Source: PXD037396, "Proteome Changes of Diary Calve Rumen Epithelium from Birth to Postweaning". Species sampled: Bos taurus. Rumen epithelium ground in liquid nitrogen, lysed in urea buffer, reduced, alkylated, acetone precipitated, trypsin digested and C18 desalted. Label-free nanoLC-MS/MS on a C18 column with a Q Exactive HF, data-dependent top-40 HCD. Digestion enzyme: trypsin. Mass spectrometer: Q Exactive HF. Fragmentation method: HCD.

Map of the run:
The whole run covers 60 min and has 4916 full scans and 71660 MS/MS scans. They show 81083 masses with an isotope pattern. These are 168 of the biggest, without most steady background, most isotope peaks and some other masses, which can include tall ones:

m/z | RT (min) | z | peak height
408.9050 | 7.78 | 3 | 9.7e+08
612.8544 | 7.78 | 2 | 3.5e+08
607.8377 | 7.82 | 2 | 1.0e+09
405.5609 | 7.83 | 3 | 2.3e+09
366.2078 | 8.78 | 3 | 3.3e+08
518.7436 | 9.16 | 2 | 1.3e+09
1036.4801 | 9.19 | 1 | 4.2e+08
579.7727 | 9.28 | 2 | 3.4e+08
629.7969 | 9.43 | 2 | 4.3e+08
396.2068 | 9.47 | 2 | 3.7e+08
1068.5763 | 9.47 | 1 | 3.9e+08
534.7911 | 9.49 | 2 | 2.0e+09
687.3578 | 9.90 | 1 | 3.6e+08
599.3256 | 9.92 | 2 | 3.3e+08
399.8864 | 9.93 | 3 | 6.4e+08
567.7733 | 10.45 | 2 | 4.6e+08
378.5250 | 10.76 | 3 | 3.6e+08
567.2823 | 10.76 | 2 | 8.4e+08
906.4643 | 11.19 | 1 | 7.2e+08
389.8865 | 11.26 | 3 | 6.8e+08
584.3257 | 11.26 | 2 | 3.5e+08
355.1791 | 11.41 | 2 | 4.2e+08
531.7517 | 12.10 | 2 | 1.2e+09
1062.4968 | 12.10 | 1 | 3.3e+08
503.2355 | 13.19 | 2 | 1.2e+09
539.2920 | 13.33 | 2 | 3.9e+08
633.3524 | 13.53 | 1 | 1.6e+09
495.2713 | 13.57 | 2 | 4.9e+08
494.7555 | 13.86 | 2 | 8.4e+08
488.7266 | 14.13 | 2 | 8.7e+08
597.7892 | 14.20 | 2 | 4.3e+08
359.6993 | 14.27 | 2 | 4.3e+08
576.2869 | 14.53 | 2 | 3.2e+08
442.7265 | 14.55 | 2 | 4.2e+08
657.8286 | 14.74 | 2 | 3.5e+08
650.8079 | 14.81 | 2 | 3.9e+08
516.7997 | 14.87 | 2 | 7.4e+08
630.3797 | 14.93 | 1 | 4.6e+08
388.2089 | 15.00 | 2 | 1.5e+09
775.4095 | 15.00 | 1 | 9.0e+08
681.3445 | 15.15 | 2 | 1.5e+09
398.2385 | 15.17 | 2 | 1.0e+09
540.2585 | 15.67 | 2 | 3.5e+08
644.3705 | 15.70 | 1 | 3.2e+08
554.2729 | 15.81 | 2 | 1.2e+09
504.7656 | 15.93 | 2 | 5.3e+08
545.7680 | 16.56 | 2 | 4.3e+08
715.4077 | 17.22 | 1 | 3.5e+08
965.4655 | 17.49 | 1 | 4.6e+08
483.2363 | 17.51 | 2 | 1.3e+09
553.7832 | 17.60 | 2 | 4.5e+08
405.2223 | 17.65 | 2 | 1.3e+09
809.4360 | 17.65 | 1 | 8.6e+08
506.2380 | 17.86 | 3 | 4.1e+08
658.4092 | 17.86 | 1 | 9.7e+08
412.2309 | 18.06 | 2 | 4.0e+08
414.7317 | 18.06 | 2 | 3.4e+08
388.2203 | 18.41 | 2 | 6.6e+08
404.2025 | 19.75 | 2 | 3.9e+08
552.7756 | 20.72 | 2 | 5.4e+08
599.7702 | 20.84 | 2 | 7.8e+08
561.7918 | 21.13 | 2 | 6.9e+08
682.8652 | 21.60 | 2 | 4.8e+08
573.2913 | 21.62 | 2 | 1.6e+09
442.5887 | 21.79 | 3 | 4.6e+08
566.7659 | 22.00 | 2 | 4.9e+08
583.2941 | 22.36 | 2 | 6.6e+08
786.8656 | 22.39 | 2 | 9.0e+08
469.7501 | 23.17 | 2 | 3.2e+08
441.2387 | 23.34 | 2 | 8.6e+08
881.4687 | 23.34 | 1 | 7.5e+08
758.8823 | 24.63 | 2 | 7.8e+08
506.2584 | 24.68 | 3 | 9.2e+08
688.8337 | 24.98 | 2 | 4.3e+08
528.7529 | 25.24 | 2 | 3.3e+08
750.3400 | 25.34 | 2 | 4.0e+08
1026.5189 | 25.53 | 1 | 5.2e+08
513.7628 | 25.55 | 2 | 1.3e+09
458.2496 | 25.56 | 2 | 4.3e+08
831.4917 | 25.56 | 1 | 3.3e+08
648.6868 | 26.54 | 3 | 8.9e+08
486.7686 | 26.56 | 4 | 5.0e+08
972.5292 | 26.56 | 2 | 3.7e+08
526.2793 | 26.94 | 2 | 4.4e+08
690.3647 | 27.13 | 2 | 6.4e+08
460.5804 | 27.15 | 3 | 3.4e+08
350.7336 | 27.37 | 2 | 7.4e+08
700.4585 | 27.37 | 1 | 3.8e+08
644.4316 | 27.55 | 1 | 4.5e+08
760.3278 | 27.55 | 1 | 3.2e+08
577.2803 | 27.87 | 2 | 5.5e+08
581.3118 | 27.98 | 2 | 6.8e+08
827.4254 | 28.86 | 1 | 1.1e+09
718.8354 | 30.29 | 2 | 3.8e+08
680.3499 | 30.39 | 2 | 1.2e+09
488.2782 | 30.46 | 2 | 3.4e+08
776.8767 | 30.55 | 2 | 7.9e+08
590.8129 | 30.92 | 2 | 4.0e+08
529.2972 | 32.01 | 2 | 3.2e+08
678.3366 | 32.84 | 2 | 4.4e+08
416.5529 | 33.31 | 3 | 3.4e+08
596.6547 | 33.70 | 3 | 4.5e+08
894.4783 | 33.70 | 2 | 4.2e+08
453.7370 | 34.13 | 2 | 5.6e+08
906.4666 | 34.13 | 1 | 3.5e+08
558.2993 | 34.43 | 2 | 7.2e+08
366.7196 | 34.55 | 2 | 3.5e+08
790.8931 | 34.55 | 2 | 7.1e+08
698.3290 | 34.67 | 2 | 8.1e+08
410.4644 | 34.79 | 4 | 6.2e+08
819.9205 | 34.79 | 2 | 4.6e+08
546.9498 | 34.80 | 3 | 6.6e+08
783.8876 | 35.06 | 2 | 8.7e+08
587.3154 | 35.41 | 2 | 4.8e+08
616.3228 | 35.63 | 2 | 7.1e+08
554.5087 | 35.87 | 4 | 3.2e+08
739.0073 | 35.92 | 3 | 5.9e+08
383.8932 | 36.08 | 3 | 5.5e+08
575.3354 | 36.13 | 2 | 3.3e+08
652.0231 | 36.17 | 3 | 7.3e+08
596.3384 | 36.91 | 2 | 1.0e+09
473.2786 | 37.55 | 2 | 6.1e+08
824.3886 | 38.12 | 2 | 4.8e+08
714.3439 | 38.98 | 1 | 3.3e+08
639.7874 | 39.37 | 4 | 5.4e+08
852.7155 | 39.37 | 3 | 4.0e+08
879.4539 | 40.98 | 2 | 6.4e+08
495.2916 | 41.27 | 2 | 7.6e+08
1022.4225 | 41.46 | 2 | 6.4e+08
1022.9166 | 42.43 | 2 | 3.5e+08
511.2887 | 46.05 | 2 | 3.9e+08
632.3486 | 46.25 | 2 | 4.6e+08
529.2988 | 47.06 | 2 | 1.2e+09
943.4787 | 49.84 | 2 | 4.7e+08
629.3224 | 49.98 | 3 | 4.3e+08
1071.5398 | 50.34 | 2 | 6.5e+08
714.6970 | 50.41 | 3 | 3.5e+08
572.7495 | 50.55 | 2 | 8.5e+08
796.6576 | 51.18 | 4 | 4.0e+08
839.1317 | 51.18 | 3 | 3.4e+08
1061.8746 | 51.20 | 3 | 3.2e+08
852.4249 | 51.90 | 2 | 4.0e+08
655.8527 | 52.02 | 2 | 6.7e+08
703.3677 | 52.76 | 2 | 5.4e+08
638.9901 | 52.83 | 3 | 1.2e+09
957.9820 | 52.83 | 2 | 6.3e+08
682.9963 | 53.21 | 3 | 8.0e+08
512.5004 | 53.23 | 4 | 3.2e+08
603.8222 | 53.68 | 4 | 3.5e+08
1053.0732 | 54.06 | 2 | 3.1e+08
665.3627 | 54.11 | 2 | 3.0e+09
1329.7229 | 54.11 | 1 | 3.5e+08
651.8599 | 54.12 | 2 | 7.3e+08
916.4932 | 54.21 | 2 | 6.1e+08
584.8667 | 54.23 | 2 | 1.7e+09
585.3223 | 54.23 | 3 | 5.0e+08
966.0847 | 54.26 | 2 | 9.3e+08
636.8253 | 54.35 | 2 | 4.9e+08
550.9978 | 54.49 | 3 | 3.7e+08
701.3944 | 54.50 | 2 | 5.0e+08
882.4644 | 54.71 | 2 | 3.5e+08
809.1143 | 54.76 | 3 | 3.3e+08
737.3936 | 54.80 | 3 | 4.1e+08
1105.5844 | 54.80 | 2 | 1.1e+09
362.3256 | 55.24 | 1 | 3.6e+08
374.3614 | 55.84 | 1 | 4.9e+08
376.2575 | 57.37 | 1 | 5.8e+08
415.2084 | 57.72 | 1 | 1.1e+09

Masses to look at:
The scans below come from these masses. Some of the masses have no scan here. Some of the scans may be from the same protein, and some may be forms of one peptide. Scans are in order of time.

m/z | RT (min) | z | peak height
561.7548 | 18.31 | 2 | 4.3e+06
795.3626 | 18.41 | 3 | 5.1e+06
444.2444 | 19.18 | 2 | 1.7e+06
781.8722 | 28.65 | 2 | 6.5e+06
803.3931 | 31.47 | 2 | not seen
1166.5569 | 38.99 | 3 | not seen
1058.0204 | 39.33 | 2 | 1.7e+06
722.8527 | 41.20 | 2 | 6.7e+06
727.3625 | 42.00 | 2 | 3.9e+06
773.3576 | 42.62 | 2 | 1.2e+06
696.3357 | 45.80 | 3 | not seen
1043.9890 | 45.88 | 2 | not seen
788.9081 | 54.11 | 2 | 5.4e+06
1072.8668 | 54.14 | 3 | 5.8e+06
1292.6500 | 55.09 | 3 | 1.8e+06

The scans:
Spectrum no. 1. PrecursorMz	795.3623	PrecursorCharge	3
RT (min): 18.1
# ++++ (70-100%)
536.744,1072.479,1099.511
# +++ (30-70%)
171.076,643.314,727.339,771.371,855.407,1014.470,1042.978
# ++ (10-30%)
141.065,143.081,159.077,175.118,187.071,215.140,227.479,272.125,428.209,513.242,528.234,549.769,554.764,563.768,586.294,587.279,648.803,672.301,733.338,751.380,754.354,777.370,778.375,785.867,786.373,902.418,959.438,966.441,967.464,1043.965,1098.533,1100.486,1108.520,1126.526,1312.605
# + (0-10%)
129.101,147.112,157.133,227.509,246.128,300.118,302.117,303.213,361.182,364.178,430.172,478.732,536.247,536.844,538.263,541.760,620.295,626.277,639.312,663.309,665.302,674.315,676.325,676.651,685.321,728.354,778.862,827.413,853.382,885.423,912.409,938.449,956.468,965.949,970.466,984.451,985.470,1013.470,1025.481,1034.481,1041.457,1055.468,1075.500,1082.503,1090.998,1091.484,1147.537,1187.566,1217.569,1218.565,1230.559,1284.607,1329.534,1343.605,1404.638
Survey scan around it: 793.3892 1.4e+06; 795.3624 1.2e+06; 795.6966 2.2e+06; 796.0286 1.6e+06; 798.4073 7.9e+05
Candidate: GEP(ox)GPGGRP(ox)GFP(ox)GTP(ox)GMQGPQGER
Certainty: likely, 65%
Other candidates: GEP(ox)GP(ox)GGRPGFP(ox)GTP(ox)GMQGPQGER [long shot, 10%]
Protein: Collagen alpha-1(XII) chain (COL12A1, F1N401), if the peptide is right
Interpreted peaks, taking the likeliest candidate: {"y1": 175.118, "y3": 361.182, "y5": 586.294, "y6": 643.314, "y7": 771.371, "y8": 902.418, "y9": 959.438, "y10": 1072.479, "y10(2+)": 536.744, "y11(2+)": 587.279, "y12": 1230.559, "y13": 1343.605, "y13(2+)": 672.301, "y19(2+)": 965.949, "y20(2+)": 1014.470, "y21(2+)": 1042.978, "y22(2+)": 1099.511, "y22(3+)": 733.338, "b2": 187.071, "b3": 300.118, "b11": 1041.457, "b14": 1312.605, "y6-17": 626.277, "y7-17": 754.354, "y10-17": 1055.468, "y10-17(2+)": 528.234, "y13-18(2+)": 663.309, "y21-17(2+)": 1034.481, "y22-17(2+)": 1090.998, "a2": 159.077, "a3": 272.125, "int P(ox)G-28": 143.081, "int P(ox)G": 171.076, "int P(ox)GM": 302.117, "int P(ox)GMQ": 430.172}

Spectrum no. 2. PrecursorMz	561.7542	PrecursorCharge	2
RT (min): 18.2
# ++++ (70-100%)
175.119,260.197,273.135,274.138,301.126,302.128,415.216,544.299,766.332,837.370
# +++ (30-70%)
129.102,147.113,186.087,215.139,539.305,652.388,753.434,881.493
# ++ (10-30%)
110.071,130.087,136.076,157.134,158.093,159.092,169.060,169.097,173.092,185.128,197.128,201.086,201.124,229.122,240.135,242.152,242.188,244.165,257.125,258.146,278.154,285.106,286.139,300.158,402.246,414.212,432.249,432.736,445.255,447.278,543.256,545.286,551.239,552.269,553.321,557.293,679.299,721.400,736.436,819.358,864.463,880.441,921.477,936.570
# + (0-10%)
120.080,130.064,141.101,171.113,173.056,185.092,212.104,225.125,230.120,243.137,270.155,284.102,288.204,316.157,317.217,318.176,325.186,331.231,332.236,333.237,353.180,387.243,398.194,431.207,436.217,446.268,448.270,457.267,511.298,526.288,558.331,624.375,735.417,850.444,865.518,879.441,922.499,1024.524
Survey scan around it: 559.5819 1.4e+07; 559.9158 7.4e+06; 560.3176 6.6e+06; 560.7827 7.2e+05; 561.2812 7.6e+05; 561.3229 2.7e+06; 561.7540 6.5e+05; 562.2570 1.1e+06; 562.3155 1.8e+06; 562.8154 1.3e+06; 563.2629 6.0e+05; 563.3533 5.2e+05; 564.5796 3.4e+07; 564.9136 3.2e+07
Candidate: GDIASQNMMR
Certainty: near certain, 99%
Protein: Collagen alpha-1(XII) chain (COL12A1, F1N401)
Interpreted peaks: {"y1": 175.119, "y4": 551.239, "y5": 679.299, "y6": 766.332, "y7": 837.370, "b2": 173.056, "b3": 286.139, "y1-17": 158.093, "y7-18": 819.358, "a3": 258.146}

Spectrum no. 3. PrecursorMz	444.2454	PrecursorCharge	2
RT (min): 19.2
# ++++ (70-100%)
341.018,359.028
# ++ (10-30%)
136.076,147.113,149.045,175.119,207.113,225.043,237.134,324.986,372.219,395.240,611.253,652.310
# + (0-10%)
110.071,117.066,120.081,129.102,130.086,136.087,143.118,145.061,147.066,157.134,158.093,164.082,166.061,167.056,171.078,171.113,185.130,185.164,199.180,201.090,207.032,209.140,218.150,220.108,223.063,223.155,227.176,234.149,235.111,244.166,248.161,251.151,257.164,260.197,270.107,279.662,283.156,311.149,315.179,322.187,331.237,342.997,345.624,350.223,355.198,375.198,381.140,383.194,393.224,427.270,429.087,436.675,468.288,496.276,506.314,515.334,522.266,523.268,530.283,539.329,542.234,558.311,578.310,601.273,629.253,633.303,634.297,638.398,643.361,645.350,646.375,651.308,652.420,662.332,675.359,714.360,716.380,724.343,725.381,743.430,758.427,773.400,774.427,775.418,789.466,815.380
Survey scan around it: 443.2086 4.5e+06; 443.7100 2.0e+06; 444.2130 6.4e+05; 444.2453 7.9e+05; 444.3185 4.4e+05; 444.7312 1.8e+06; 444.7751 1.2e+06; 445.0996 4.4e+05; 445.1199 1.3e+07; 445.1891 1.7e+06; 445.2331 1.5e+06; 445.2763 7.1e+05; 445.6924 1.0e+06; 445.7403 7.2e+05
Candidate: GSPGDLITK
Certainty: very likely, 90%
Protein: Collagen alpha-1(XII) chain (COL12A1, F1N401)
Interpreted peaks: {"y1": 147.113, "y2": 248.161, "y6": 646.375, "y7": 743.430, "y7(2+)": 372.219, "b2": 145.061, "y1-18": 129.102, "y1-17": 130.086, "y6-17(2+)": 315.179, "a2": 117.066}

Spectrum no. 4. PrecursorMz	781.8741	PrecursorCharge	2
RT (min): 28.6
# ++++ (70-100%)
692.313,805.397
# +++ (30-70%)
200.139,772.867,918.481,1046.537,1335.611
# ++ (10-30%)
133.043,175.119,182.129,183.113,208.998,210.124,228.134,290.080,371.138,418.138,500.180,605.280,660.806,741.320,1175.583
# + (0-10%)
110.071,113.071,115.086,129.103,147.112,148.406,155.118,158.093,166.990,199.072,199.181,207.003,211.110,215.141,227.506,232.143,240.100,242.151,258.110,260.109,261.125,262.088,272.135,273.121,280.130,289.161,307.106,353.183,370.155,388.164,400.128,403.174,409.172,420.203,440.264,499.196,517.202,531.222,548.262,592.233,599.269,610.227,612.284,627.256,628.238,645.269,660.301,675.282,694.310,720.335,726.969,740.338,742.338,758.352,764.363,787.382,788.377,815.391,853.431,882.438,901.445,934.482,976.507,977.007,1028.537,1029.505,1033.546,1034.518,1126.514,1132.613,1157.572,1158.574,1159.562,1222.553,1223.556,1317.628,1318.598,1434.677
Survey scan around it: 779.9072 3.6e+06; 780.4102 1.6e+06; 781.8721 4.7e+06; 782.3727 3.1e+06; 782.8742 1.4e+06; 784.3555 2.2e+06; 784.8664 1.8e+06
Candidate: QVC(cam)EQLISGQMNR
Certainty: near certain, 99%
Protein: Collagen alpha-1(XII) chain (COL12A1, F1N401)
Interpreted peaks: {"y1": 175.119, "y2": 289.161, "y3": 420.203, "y4": 548.262, "y5": 605.280, "y6": 692.313, "y7": 805.397, "y8": 918.481, "y9": 1046.537, "y10": 1175.583, "y11": 1335.611, "y12": 1434.677, "b2": 228.134, "b3": 388.164, "b4": 517.202, "b5": 645.269, "b6": 758.352, "y1-17": 158.093, "y2-17": 272.135, "y3-17": 403.174, "y6-17": 675.282, "y7-18": 787.382, "y7-17": 788.377, "y8-17": 901.445, "y9-18": 1028.537, "y9-17": 1029.505, "y10-18": 1157.572, "y11-17": 1318.598, "b2-18": 210.124, "b2-17": 211.110, "b3-18": 370.155, "b3-17": 371.138, "b4-18": 499.196, "b4-17": 500.180, "b5-18": 627.256, "b5-17": 628.238, "b6-18": 740.338, "b6-17": 741.320, "b7-18": 853.431, "b10-17": 1126.514, "a2": 200.139, "p-18(2+)": 772.867, "int QL": 242.151, "int EQ": 258.110, "int SGQ": 273.121, "int C(cam)E": 290.080, "int C(cam)EQ-18": 400.128, "int C(cam)EQ": 418.138, "int C(cam)EQL": 531.222, "imm. C(cam)": 133.043}

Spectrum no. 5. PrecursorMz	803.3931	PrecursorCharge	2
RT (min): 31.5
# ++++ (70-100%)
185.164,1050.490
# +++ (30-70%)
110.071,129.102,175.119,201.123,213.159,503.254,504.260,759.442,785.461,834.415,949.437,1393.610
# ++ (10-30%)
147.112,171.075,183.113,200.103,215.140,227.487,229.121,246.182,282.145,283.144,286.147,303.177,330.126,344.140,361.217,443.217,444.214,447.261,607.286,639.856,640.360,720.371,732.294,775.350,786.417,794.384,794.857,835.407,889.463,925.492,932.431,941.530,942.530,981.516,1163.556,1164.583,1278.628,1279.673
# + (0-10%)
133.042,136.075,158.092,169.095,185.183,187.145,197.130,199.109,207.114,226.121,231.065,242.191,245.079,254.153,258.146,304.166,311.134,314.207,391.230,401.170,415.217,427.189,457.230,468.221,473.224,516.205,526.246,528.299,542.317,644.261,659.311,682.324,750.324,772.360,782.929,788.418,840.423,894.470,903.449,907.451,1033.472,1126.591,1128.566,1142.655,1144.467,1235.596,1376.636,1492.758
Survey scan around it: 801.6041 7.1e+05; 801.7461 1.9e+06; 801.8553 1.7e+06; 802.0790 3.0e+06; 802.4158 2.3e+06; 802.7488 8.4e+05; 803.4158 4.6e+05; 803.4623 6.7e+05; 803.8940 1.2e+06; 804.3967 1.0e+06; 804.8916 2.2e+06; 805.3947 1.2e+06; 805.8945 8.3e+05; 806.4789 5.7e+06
Candidate: IVDDLTN(deam)NLC(cam)NSVK
Certainty: likely, 65%
Other candidates: IVDDLTNN(deam)LC(cam)NSVK [long shot, 35%]
Protein: Collagen alpha-1(XII) chain (COL12A1, F1N401)
Interpreted peaks, taking the likeliest candidate: {"y1": 147.112, "y2": 246.182, "y4": 447.261, "y5": 607.286, "y6": 720.371, "y7": 834.415, "y8": 949.437, "y9": 1050.490, "y10": 1163.556, "y12": 1393.610, "b2": 213.159, "b4": 443.217, "b7": 772.360, "y1-18": 129.102, "y8-17": 932.431, "y9-17": 1033.472, "a2": 185.164, "a4": 415.217, "p-18(2+)": 794.384, "int VDD": 330.126, "imm. C(cam)": 133.042}

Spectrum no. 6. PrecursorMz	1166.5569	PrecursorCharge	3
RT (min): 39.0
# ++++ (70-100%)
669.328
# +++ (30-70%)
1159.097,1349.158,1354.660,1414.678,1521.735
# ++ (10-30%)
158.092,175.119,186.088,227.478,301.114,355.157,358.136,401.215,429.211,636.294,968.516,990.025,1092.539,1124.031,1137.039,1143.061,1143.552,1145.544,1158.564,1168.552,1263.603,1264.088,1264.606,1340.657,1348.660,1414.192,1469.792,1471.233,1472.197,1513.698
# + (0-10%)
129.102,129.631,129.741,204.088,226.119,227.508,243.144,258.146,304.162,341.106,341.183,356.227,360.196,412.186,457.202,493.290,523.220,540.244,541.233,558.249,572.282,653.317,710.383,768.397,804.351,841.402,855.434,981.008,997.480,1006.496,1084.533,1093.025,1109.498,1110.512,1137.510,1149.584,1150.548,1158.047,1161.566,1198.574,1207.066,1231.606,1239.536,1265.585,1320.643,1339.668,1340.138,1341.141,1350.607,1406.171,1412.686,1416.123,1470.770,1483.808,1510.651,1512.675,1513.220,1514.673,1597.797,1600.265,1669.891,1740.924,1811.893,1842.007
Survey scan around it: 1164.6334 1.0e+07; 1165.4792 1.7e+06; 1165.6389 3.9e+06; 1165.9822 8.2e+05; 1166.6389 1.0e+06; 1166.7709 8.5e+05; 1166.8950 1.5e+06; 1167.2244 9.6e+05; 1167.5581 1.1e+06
Candidate: NADGVTLMGINQTGDQASQNKPSSDLSVPGNPER
Certainty: near certain, 99%
Protein: Protein kinase C and casein kinase substrate in neurons 2 (PACSIN2, Q1RMR9)
Interpreted peaks: {"y1": 175.119, "y2": 304.162, "y3": 401.215, "y5": 572.282, "y6": 669.328, "y7": 768.397, "y8": 855.434, "y9": 968.516, "y13": 1354.660, "y17": 1811.893, "y24(2+)": 1263.603, "y26(2+)": 1348.660, "y27(2+)": 1414.192, "b2": 186.088, "b3": 301.114, "b4": 358.136, "b5": 457.202, "b6": 558.249, "b25(2+)": 1265.585, "y19-17(2+)": 997.480, "y26-18(2+)": 1339.668, "y26-17(2+)": 1340.138, "b4-17": 341.106, "b6-18": 540.244, "b6-17": 541.233, "b7-18": 653.317, "b9-18": 841.402, "b28-18(2+)": 1406.171, "a2": 158.092, "a5": 429.211, "int GVT": 258.146, "int SVPG": 341.183}

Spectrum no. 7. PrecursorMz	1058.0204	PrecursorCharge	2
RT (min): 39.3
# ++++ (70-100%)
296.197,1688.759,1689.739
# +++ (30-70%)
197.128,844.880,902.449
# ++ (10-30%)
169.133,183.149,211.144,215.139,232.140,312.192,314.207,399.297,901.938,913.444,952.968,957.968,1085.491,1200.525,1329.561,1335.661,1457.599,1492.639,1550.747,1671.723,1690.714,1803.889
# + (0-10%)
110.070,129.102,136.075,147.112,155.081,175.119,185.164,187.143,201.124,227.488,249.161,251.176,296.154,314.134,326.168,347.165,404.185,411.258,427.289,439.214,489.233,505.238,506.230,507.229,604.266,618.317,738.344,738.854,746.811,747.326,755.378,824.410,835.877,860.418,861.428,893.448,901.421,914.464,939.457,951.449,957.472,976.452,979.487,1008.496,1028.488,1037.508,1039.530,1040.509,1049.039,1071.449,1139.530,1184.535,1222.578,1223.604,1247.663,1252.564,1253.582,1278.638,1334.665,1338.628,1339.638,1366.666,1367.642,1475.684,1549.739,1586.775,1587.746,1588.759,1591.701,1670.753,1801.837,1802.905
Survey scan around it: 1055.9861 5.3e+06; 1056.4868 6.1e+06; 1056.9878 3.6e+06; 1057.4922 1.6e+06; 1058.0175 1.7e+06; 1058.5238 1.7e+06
Candidate: ITVIPVYEDGDGTHLTGN(deam)GR
Certainty: near certain, 98%
Protein: Collagen alpha-1(XII) chain (COL12A1, F1N401)
Interpreted peaks: {"y1": 175.119, "y2": 232.140, "y3": 347.165, "y4": 404.185, "y5": 505.238, "y6": 618.317, "y7": 755.378, "y9": 913.444, "y10": 1028.488, "y11": 1085.491, "y12": 1200.525, "y13": 1329.561, "y14": 1492.639, "y14(2+)": 746.811, "y15": 1591.701, "y16": 1688.759, "y16(2+)": 844.880, "y17": 1801.837, "y17(2+)": 901.421, "b2": 215.139, "b3": 314.207, "b4": 427.289, "y7-17": 738.344, "y10-17(2+)": 506.230, "y16-18": 1670.753, "y16-17": 1671.723, "y16-18(2+)": 835.877, "b2-18": 197.128, "b3-18": 296.197, "a2": 187.143, "a4": 399.297, "int IP-28": 183.149, "int TV": 201.124, "int IP": 211.144, "int TVIP": 411.258, "int PVYE": 489.233, "imm. H": 110.070, "imm. Y": 136.075}

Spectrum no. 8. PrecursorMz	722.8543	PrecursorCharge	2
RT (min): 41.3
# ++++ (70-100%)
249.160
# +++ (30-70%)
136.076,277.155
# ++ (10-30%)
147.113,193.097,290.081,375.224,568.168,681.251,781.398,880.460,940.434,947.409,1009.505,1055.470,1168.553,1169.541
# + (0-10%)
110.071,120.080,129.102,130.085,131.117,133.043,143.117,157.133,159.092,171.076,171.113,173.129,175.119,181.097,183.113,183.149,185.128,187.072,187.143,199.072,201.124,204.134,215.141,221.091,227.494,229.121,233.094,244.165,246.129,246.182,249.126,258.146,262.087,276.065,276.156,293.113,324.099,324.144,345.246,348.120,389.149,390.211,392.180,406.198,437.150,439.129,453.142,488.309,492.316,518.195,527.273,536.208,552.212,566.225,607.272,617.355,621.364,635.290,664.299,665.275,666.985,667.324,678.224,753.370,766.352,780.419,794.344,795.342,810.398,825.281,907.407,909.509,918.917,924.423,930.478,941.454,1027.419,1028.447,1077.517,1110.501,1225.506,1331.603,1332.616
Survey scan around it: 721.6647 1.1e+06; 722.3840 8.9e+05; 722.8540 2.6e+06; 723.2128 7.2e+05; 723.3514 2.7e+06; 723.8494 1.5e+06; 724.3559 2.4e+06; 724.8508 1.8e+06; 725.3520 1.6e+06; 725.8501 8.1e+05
Candidate: IYIDC(cam)YEIVEK
Certainty: near certain, 99%
Protein: Collagen alpha-1(XII) chain (COL12A1, F1N401)
Interpreted peaks: {"y1": 147.113, "y2": 276.156, "y3": 375.224, "y4": 488.309, "y5": 617.355, "y6": 780.419, "y7": 940.434, "y8": 1055.470, "y9": 1168.553, "y10": 1331.603, "b2": 277.155, "b9": 1169.541, "y1-18": 129.102, "y1-17": 130.085, "y2-18": 258.146, "a2": 249.160, "int DC(cam)": 276.065, "int YE": 293.113, "int C(cam)Y": 324.099, "int IDC(cam)": 389.149, "int YID": 392.180, "int YEI": 406.198, "int DC(cam)Y": 439.129, "int C(cam)YE": 453.142, "int YIDC(cam)": 552.212, "int C(cam)YEI": 566.225, "int DC(cam)YE": 568.168, "imm. C(cam)": 133.043, "imm. Y": 136.076, "y10 13C": 1332.616}

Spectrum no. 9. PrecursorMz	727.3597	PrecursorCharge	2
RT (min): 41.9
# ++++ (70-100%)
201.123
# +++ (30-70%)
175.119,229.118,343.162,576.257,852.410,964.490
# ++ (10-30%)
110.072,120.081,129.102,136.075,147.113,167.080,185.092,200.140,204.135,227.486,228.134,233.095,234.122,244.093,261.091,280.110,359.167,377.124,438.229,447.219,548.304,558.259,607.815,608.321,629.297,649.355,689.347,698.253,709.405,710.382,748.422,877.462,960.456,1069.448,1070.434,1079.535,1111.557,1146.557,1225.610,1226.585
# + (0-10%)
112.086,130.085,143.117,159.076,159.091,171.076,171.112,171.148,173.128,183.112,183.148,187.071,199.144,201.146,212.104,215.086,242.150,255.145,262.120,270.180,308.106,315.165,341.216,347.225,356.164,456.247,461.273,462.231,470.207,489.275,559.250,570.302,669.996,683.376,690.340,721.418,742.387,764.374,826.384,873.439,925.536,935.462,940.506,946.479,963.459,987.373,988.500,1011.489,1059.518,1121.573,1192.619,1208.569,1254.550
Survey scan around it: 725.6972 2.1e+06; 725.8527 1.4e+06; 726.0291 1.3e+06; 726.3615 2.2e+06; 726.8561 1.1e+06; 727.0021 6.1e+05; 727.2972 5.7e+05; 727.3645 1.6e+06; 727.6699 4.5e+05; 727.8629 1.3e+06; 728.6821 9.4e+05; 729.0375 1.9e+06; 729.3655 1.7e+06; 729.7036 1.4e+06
Candidate: DINFSEVTSNSLK
Certainty: near certain, 99%
Protein: Collagen alpha-1(XII) chain (COL12A1, F1N401)
Interpreted peaks: {"y1": 147.113, "y3": 347.225, "y4": 461.273, "y5": 548.304, "y6": 649.355, "y7": 748.422, "y8": 877.462, "y9": 964.490, "y10": 1111.557, "y11": 1225.610, "b2": 229.118, "b3": 343.162, "y1-18": 129.102, "y1-17": 130.085, "y9-18": 946.479, "y11-17": 1208.569, "b5-18": 559.250, "a2": 201.123, "a3": 315.165, "imm. F": 120.081}
Likely also present: EMLNLYIENEGK [z=2] - y2 204.135, b2 261.091, y4 447.219, y6 689.347, y7 852.410, y9 1079.535, y10 1192.619

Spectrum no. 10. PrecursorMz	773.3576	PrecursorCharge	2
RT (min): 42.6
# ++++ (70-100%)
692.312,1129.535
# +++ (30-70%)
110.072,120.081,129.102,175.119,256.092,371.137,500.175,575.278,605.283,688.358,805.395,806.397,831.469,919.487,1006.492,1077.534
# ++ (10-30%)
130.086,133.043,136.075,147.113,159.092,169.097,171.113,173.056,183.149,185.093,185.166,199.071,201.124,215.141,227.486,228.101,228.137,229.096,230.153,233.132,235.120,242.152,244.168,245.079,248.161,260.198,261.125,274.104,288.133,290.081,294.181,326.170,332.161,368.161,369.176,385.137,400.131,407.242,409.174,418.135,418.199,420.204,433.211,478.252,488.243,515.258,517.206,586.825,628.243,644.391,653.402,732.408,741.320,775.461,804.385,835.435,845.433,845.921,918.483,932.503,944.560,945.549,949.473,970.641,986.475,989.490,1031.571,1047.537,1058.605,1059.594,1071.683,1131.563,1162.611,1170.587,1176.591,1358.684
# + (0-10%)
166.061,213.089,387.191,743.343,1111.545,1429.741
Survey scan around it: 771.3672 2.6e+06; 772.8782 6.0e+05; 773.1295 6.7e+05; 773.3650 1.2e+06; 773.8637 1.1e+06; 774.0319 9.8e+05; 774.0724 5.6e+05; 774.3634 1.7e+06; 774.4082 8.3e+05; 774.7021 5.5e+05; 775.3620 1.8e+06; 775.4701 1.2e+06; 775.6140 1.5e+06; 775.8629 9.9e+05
Against scan 4, this peptide measures about 17.03 Da lighter. The peaks in common include that scan's y1, y3, y5, y6, y7 and y8. Shifted by that mass: scan 4's b3 to 371.137, b4 to 500.175, b5 to 628.243, b6 to 741.320.
Candidate: (pyro)-QVC(cam)EQLISGQMNR
Certainty: near certain, 99%
Protein: Collagen alpha-1(XII) chain (COL12A1, F1N401)
Interpreted peaks: {"y1": 175.119, "y3": 420.204, "y5": 605.283, "y6": 692.312, "y7": 805.395, "y8": 918.483, "b3": 371.137, "b4": 500.175, "b5": 628.243, "b6": 741.320, "y9-17(2+)": 515.258, "imm. C(cam)": 133.043, "y7 13C": 806.397}
Likely also present: VIGHPDIVINNAAGNFISPSER [z=3] - b4 407.242, y4 488.243, y5 575.278, y6 688.358, b8 831.469, y7 835.435, b9 944.560, y8 949.473, y9 1006.492, y10 1077.534

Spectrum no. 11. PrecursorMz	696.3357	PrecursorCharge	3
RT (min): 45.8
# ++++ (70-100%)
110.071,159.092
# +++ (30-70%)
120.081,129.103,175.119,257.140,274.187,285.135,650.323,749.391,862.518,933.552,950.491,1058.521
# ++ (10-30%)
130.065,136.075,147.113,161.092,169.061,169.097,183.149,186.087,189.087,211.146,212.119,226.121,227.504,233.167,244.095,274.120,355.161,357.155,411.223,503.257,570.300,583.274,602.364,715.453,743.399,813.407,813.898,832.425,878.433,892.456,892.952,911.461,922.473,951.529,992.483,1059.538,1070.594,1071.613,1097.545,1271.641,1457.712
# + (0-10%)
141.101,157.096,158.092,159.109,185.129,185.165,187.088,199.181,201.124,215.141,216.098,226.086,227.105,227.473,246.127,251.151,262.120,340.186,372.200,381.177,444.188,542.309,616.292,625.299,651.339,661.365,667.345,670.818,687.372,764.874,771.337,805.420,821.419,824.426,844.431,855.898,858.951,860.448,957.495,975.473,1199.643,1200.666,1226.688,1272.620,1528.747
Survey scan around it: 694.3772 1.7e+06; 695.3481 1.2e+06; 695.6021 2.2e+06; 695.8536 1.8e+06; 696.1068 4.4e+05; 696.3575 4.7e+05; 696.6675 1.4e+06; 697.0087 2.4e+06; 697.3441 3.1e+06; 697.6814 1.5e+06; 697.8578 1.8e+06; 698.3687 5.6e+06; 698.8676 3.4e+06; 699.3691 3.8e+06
Candidate: TSWSPAGENVFSYHITYK
Certainty: near certain, 99%
Protein: Collagen alpha-1(XII) chain (COL12A1, F1N401)
Interpreted peaks: {"y1": 147.113, "y3": 411.223, "y5": 661.365, "y6": 824.426, "y7": 911.461, "y8": 1058.521, "y10": 1271.641, "y12": 1457.712, "y13": 1528.747, "y13(2+)": 764.874, "y14(2+)": 813.407, "b2": 189.087, "y1-18": 129.103, "y9-18(2+)": 570.300, "b3-18": 357.155, "b4-18": 444.188, "a2": 161.092, "int PAGE": 355.161, "imm. H": 110.071, "imm. F": 120.081, "imm. Y": 136.075, "imm. W": 159.092}

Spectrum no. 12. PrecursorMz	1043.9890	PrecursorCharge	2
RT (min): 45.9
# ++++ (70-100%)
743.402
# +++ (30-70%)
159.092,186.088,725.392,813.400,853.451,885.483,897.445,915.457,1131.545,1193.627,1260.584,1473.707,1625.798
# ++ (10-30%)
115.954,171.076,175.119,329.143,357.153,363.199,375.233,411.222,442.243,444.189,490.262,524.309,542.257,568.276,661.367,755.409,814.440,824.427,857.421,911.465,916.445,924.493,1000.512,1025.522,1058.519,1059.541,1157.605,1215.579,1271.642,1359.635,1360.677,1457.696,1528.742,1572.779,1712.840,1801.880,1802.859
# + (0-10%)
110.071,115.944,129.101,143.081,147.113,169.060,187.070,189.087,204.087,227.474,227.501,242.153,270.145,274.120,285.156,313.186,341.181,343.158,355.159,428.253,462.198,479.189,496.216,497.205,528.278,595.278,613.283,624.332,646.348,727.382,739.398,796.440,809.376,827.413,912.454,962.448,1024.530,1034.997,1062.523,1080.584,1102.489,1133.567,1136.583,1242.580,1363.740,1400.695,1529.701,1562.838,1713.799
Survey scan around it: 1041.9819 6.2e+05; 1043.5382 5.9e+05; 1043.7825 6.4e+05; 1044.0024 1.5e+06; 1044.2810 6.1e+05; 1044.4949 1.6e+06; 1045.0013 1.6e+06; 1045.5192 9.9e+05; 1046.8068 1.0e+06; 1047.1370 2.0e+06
The same neutral mass as scan 11, in a different charge state and at about the same time. Shared peaks include that scan's y5, y6, y7, y8, y10, y12, y13 and y14(2+).
Candidate: TSWSPAGENVFSYHITYK
Certainty: very likely, 90%
Protein: Collagen alpha-1(XII) chain (COL12A1, F1N401)
Interpreted peaks: {"y1": 147.113, "y3": 411.222, "y4": 524.309, "y5": 661.367, "y6": 824.427, "y7": 911.465, "y8": 1058.519, "y9": 1157.605, "y10": 1271.642, "y11": 1400.695, "y12": 1457.696, "y13": 1528.742, "y14": 1625.798, "y14(2+)": 813.400, "y15": 1712.840, "b2": 189.087, "b4": 462.198, "y1-18": 129.101, "b2-18": 171.076, "b3-18": 357.153, "b4-18": 444.189, "p-18(2+)": 1034.997, "int PAGE": 355.159, "int PAGENV": 568.276, "imm. H": 110.071, "imm. W": 159.092}
Likely also present: GQVGGDVNVEMDAAPGVDLSR [z=2] - y1 175.119, b2 186.088, b3 285.156, y3 375.233, y4 490.262, y6 646.348, y7 743.402, y8 814.440, y9 885.483, y10 1000.512, y11 1131.545, y12 1260.584, y14 1473.707, y15 1572.779

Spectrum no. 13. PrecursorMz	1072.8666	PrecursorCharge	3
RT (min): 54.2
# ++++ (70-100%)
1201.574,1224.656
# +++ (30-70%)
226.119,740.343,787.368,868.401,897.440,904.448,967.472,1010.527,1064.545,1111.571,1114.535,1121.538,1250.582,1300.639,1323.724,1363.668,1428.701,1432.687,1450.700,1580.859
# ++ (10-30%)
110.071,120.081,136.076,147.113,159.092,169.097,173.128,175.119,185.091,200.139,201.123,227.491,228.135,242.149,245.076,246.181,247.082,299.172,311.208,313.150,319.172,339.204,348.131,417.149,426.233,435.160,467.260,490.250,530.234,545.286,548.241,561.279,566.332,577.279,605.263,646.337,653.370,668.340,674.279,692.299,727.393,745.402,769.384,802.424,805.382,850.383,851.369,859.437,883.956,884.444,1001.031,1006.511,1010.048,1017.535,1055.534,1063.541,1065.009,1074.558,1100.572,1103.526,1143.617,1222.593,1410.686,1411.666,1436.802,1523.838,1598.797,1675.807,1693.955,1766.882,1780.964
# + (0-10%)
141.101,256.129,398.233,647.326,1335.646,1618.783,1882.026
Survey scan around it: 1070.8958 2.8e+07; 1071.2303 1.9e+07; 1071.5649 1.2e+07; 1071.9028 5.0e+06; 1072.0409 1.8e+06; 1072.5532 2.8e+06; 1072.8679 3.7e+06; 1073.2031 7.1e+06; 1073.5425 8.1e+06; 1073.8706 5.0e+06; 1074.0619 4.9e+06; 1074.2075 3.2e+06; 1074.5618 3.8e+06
Candidate: FIFHTVGGFDEISPAGIQVSFVQYSDEVK
Certainty: near certain, 99%
Protein: Collagen alpha-1(XII) chain (COL12A1, F1N401)
Interpreted peaks: {"y1": 147.113, "y2": 246.181, "y4": 490.250, "y5": 577.279, "y6": 740.343, "y7": 868.401, "y8": 967.472, "y9": 1114.535, "y10": 1201.574, "y11": 1300.639, "y12": 1428.701, "y14": 1598.797, "y16": 1766.882, "y16(2+)": 883.956, "b4": 545.286, "b5": 646.337, "b6": 745.402, "b7": 802.424, "b8": 859.437, "b9": 1006.511, "b10": 1121.538, "b10(2+)": 561.279, "b11": 1250.582, "b12": 1363.668, "b13": 1450.700, "b15": 1618.783, "b16": 1675.807, "y7-18": 850.383, "y7-17": 851.369, "y12-18": 1410.686, "y12-17": 1411.666, "b6-18": 727.393, "b10-18": 1103.526, "b13-18": 1432.687, "a11": 1222.593, "int PA-28": 141.101, "int PA": 169.097, "int TV-28": 173.128, "int SP": 185.091, "int QV-28": 200.139, "int TV": 201.123, "int PAG": 226.119, "int QV": 228.135, "int IQ": 242.149, "int DE": 245.076, "int SPA": 256.129, "int GIQ": 299.172, "int SPAG": 313.150, "int PAGI": 339.204, "int PAGIQ": 467.260, "int PAGIQV": 566.332, "imm. H": 110.071, "imm. F": 120.081, "imm. Y": 136.076}

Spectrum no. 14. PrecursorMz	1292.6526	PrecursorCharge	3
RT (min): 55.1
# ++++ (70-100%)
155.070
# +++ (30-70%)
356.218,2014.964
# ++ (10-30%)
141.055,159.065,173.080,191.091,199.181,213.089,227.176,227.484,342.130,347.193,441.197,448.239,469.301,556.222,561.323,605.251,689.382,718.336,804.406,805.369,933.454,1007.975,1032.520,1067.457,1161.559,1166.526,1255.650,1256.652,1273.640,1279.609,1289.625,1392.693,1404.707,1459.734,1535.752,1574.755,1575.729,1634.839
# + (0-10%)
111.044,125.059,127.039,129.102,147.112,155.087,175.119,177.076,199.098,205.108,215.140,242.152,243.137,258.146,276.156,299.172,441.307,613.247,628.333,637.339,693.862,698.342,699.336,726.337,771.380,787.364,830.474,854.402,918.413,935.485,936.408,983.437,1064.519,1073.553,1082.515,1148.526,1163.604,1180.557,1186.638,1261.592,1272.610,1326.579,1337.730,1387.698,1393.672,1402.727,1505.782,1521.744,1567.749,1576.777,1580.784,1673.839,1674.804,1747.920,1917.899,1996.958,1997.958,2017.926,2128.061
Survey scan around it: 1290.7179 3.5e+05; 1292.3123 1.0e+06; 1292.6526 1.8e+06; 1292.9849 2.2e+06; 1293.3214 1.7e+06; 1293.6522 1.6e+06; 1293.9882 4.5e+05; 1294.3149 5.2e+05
Candidate: ILEIPYTGGELSMMVLLPDEVDGLQEVEDQLTAEK isolated at M+1
Certainty: near certain, 99%
Protein: LOC511106 protein (LOC511106, A8E4Q3)
Interpreted peaks: {"y1": 147.112, "y2": 276.156, "y3": 347.193, "y4": 448.239, "y5": 561.323, "y6": 689.382, "y7": 804.406, "y8": 933.454, "y9": 1032.520, "y10": 1161.559, "y11": 1289.625, "y12": 1402.727, "y13": 1459.734, "y14": 1574.755, "y15": 1673.839, "y17": 1917.899, "y18": 2014.964, "y18(2+)": 1007.975, "y19": 2128.061, "y19(2+)": 1064.519, "b2": 227.176, "b3": 356.218, "b4": 469.301, "b7": 830.474, "b10": 1073.553, "b11": 1186.638, "b13": 1404.707, "b14": 1535.752, "b15": 1634.839, "b16": 1747.920, "y1-18": 129.102, "y2-18": 258.146, "y11-17": 1272.610, "y18-18": 1996.958, "y25-18(2+)": 1392.693, "b12-18": 1255.650, "a2": 199.181, "a4": 441.307, "int PD": 213.089, "int LT": 215.140, "int LQ": 242.152, "int GLQ": 299.172, "int PDE": 342.130, "int PDEV": 441.197, "int PDEVD": 556.222, "int PDEVDG": 613.247, "b12-18 13C": 1256.652, "y18-18 13C": 1997.958}

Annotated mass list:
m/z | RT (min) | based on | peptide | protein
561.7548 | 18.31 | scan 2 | GDIASQNMMR | COL12A1
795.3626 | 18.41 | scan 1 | GEP(ox)GPGGRP(ox)GFP(ox)GTP(ox)GMQGPQGER (uncertain) | COL12A1, if the peptide is right
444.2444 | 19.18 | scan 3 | GSPGDLITK | COL12A1
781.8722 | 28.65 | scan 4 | QVC(cam)EQLISGQMNR | COL12A1
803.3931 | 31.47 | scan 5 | IVDDLTN(deam)NLC(cam)NSVK (site uncertain) | COL12A1
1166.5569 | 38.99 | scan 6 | NADGVTLMGINQTGDQASQNKPSSDLSVPGNPER | PACSIN2
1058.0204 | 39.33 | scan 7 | ITVIPVYEDGDGTHLTGN(deam)GR | COL12A1
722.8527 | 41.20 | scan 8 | IYIDC(cam)YEIVEK | COL12A1
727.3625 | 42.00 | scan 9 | DINFSEVTSNSLK | COL12A1
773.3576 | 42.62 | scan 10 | (pyro)-QVC(cam)EQLISGQMNR | COL12A1
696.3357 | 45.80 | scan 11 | TSWSPAGENVFSYHITYK | COL12A1
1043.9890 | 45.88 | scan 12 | TSWSPAGENVFSYHITYK | COL12A1
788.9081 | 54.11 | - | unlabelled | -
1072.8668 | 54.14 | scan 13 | FIFHTVGGFDEISPAGIQVSFVQYSDEVK | COL12A1
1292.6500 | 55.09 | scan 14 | ILEIPYTGGELSMMVLLPDEVDGLQEVEDQLTAEK isolated at M+1 | LOC511106 protein (A8E4Q3)

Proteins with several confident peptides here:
- Scans 2, 3, 4, 5, 7, 8, 9, 10, 11, 12 and 13: 9 peptides of Collagen alpha-1(XII) chain (COL12A1, F1N401). These scans cover residues 637-667, 906-914, 1367-1380, 2095-2114, 2347-2375, 2664-2674, 2898-2907 and 2912-2924 of its 3065 residues. Scan 1 may belong here too.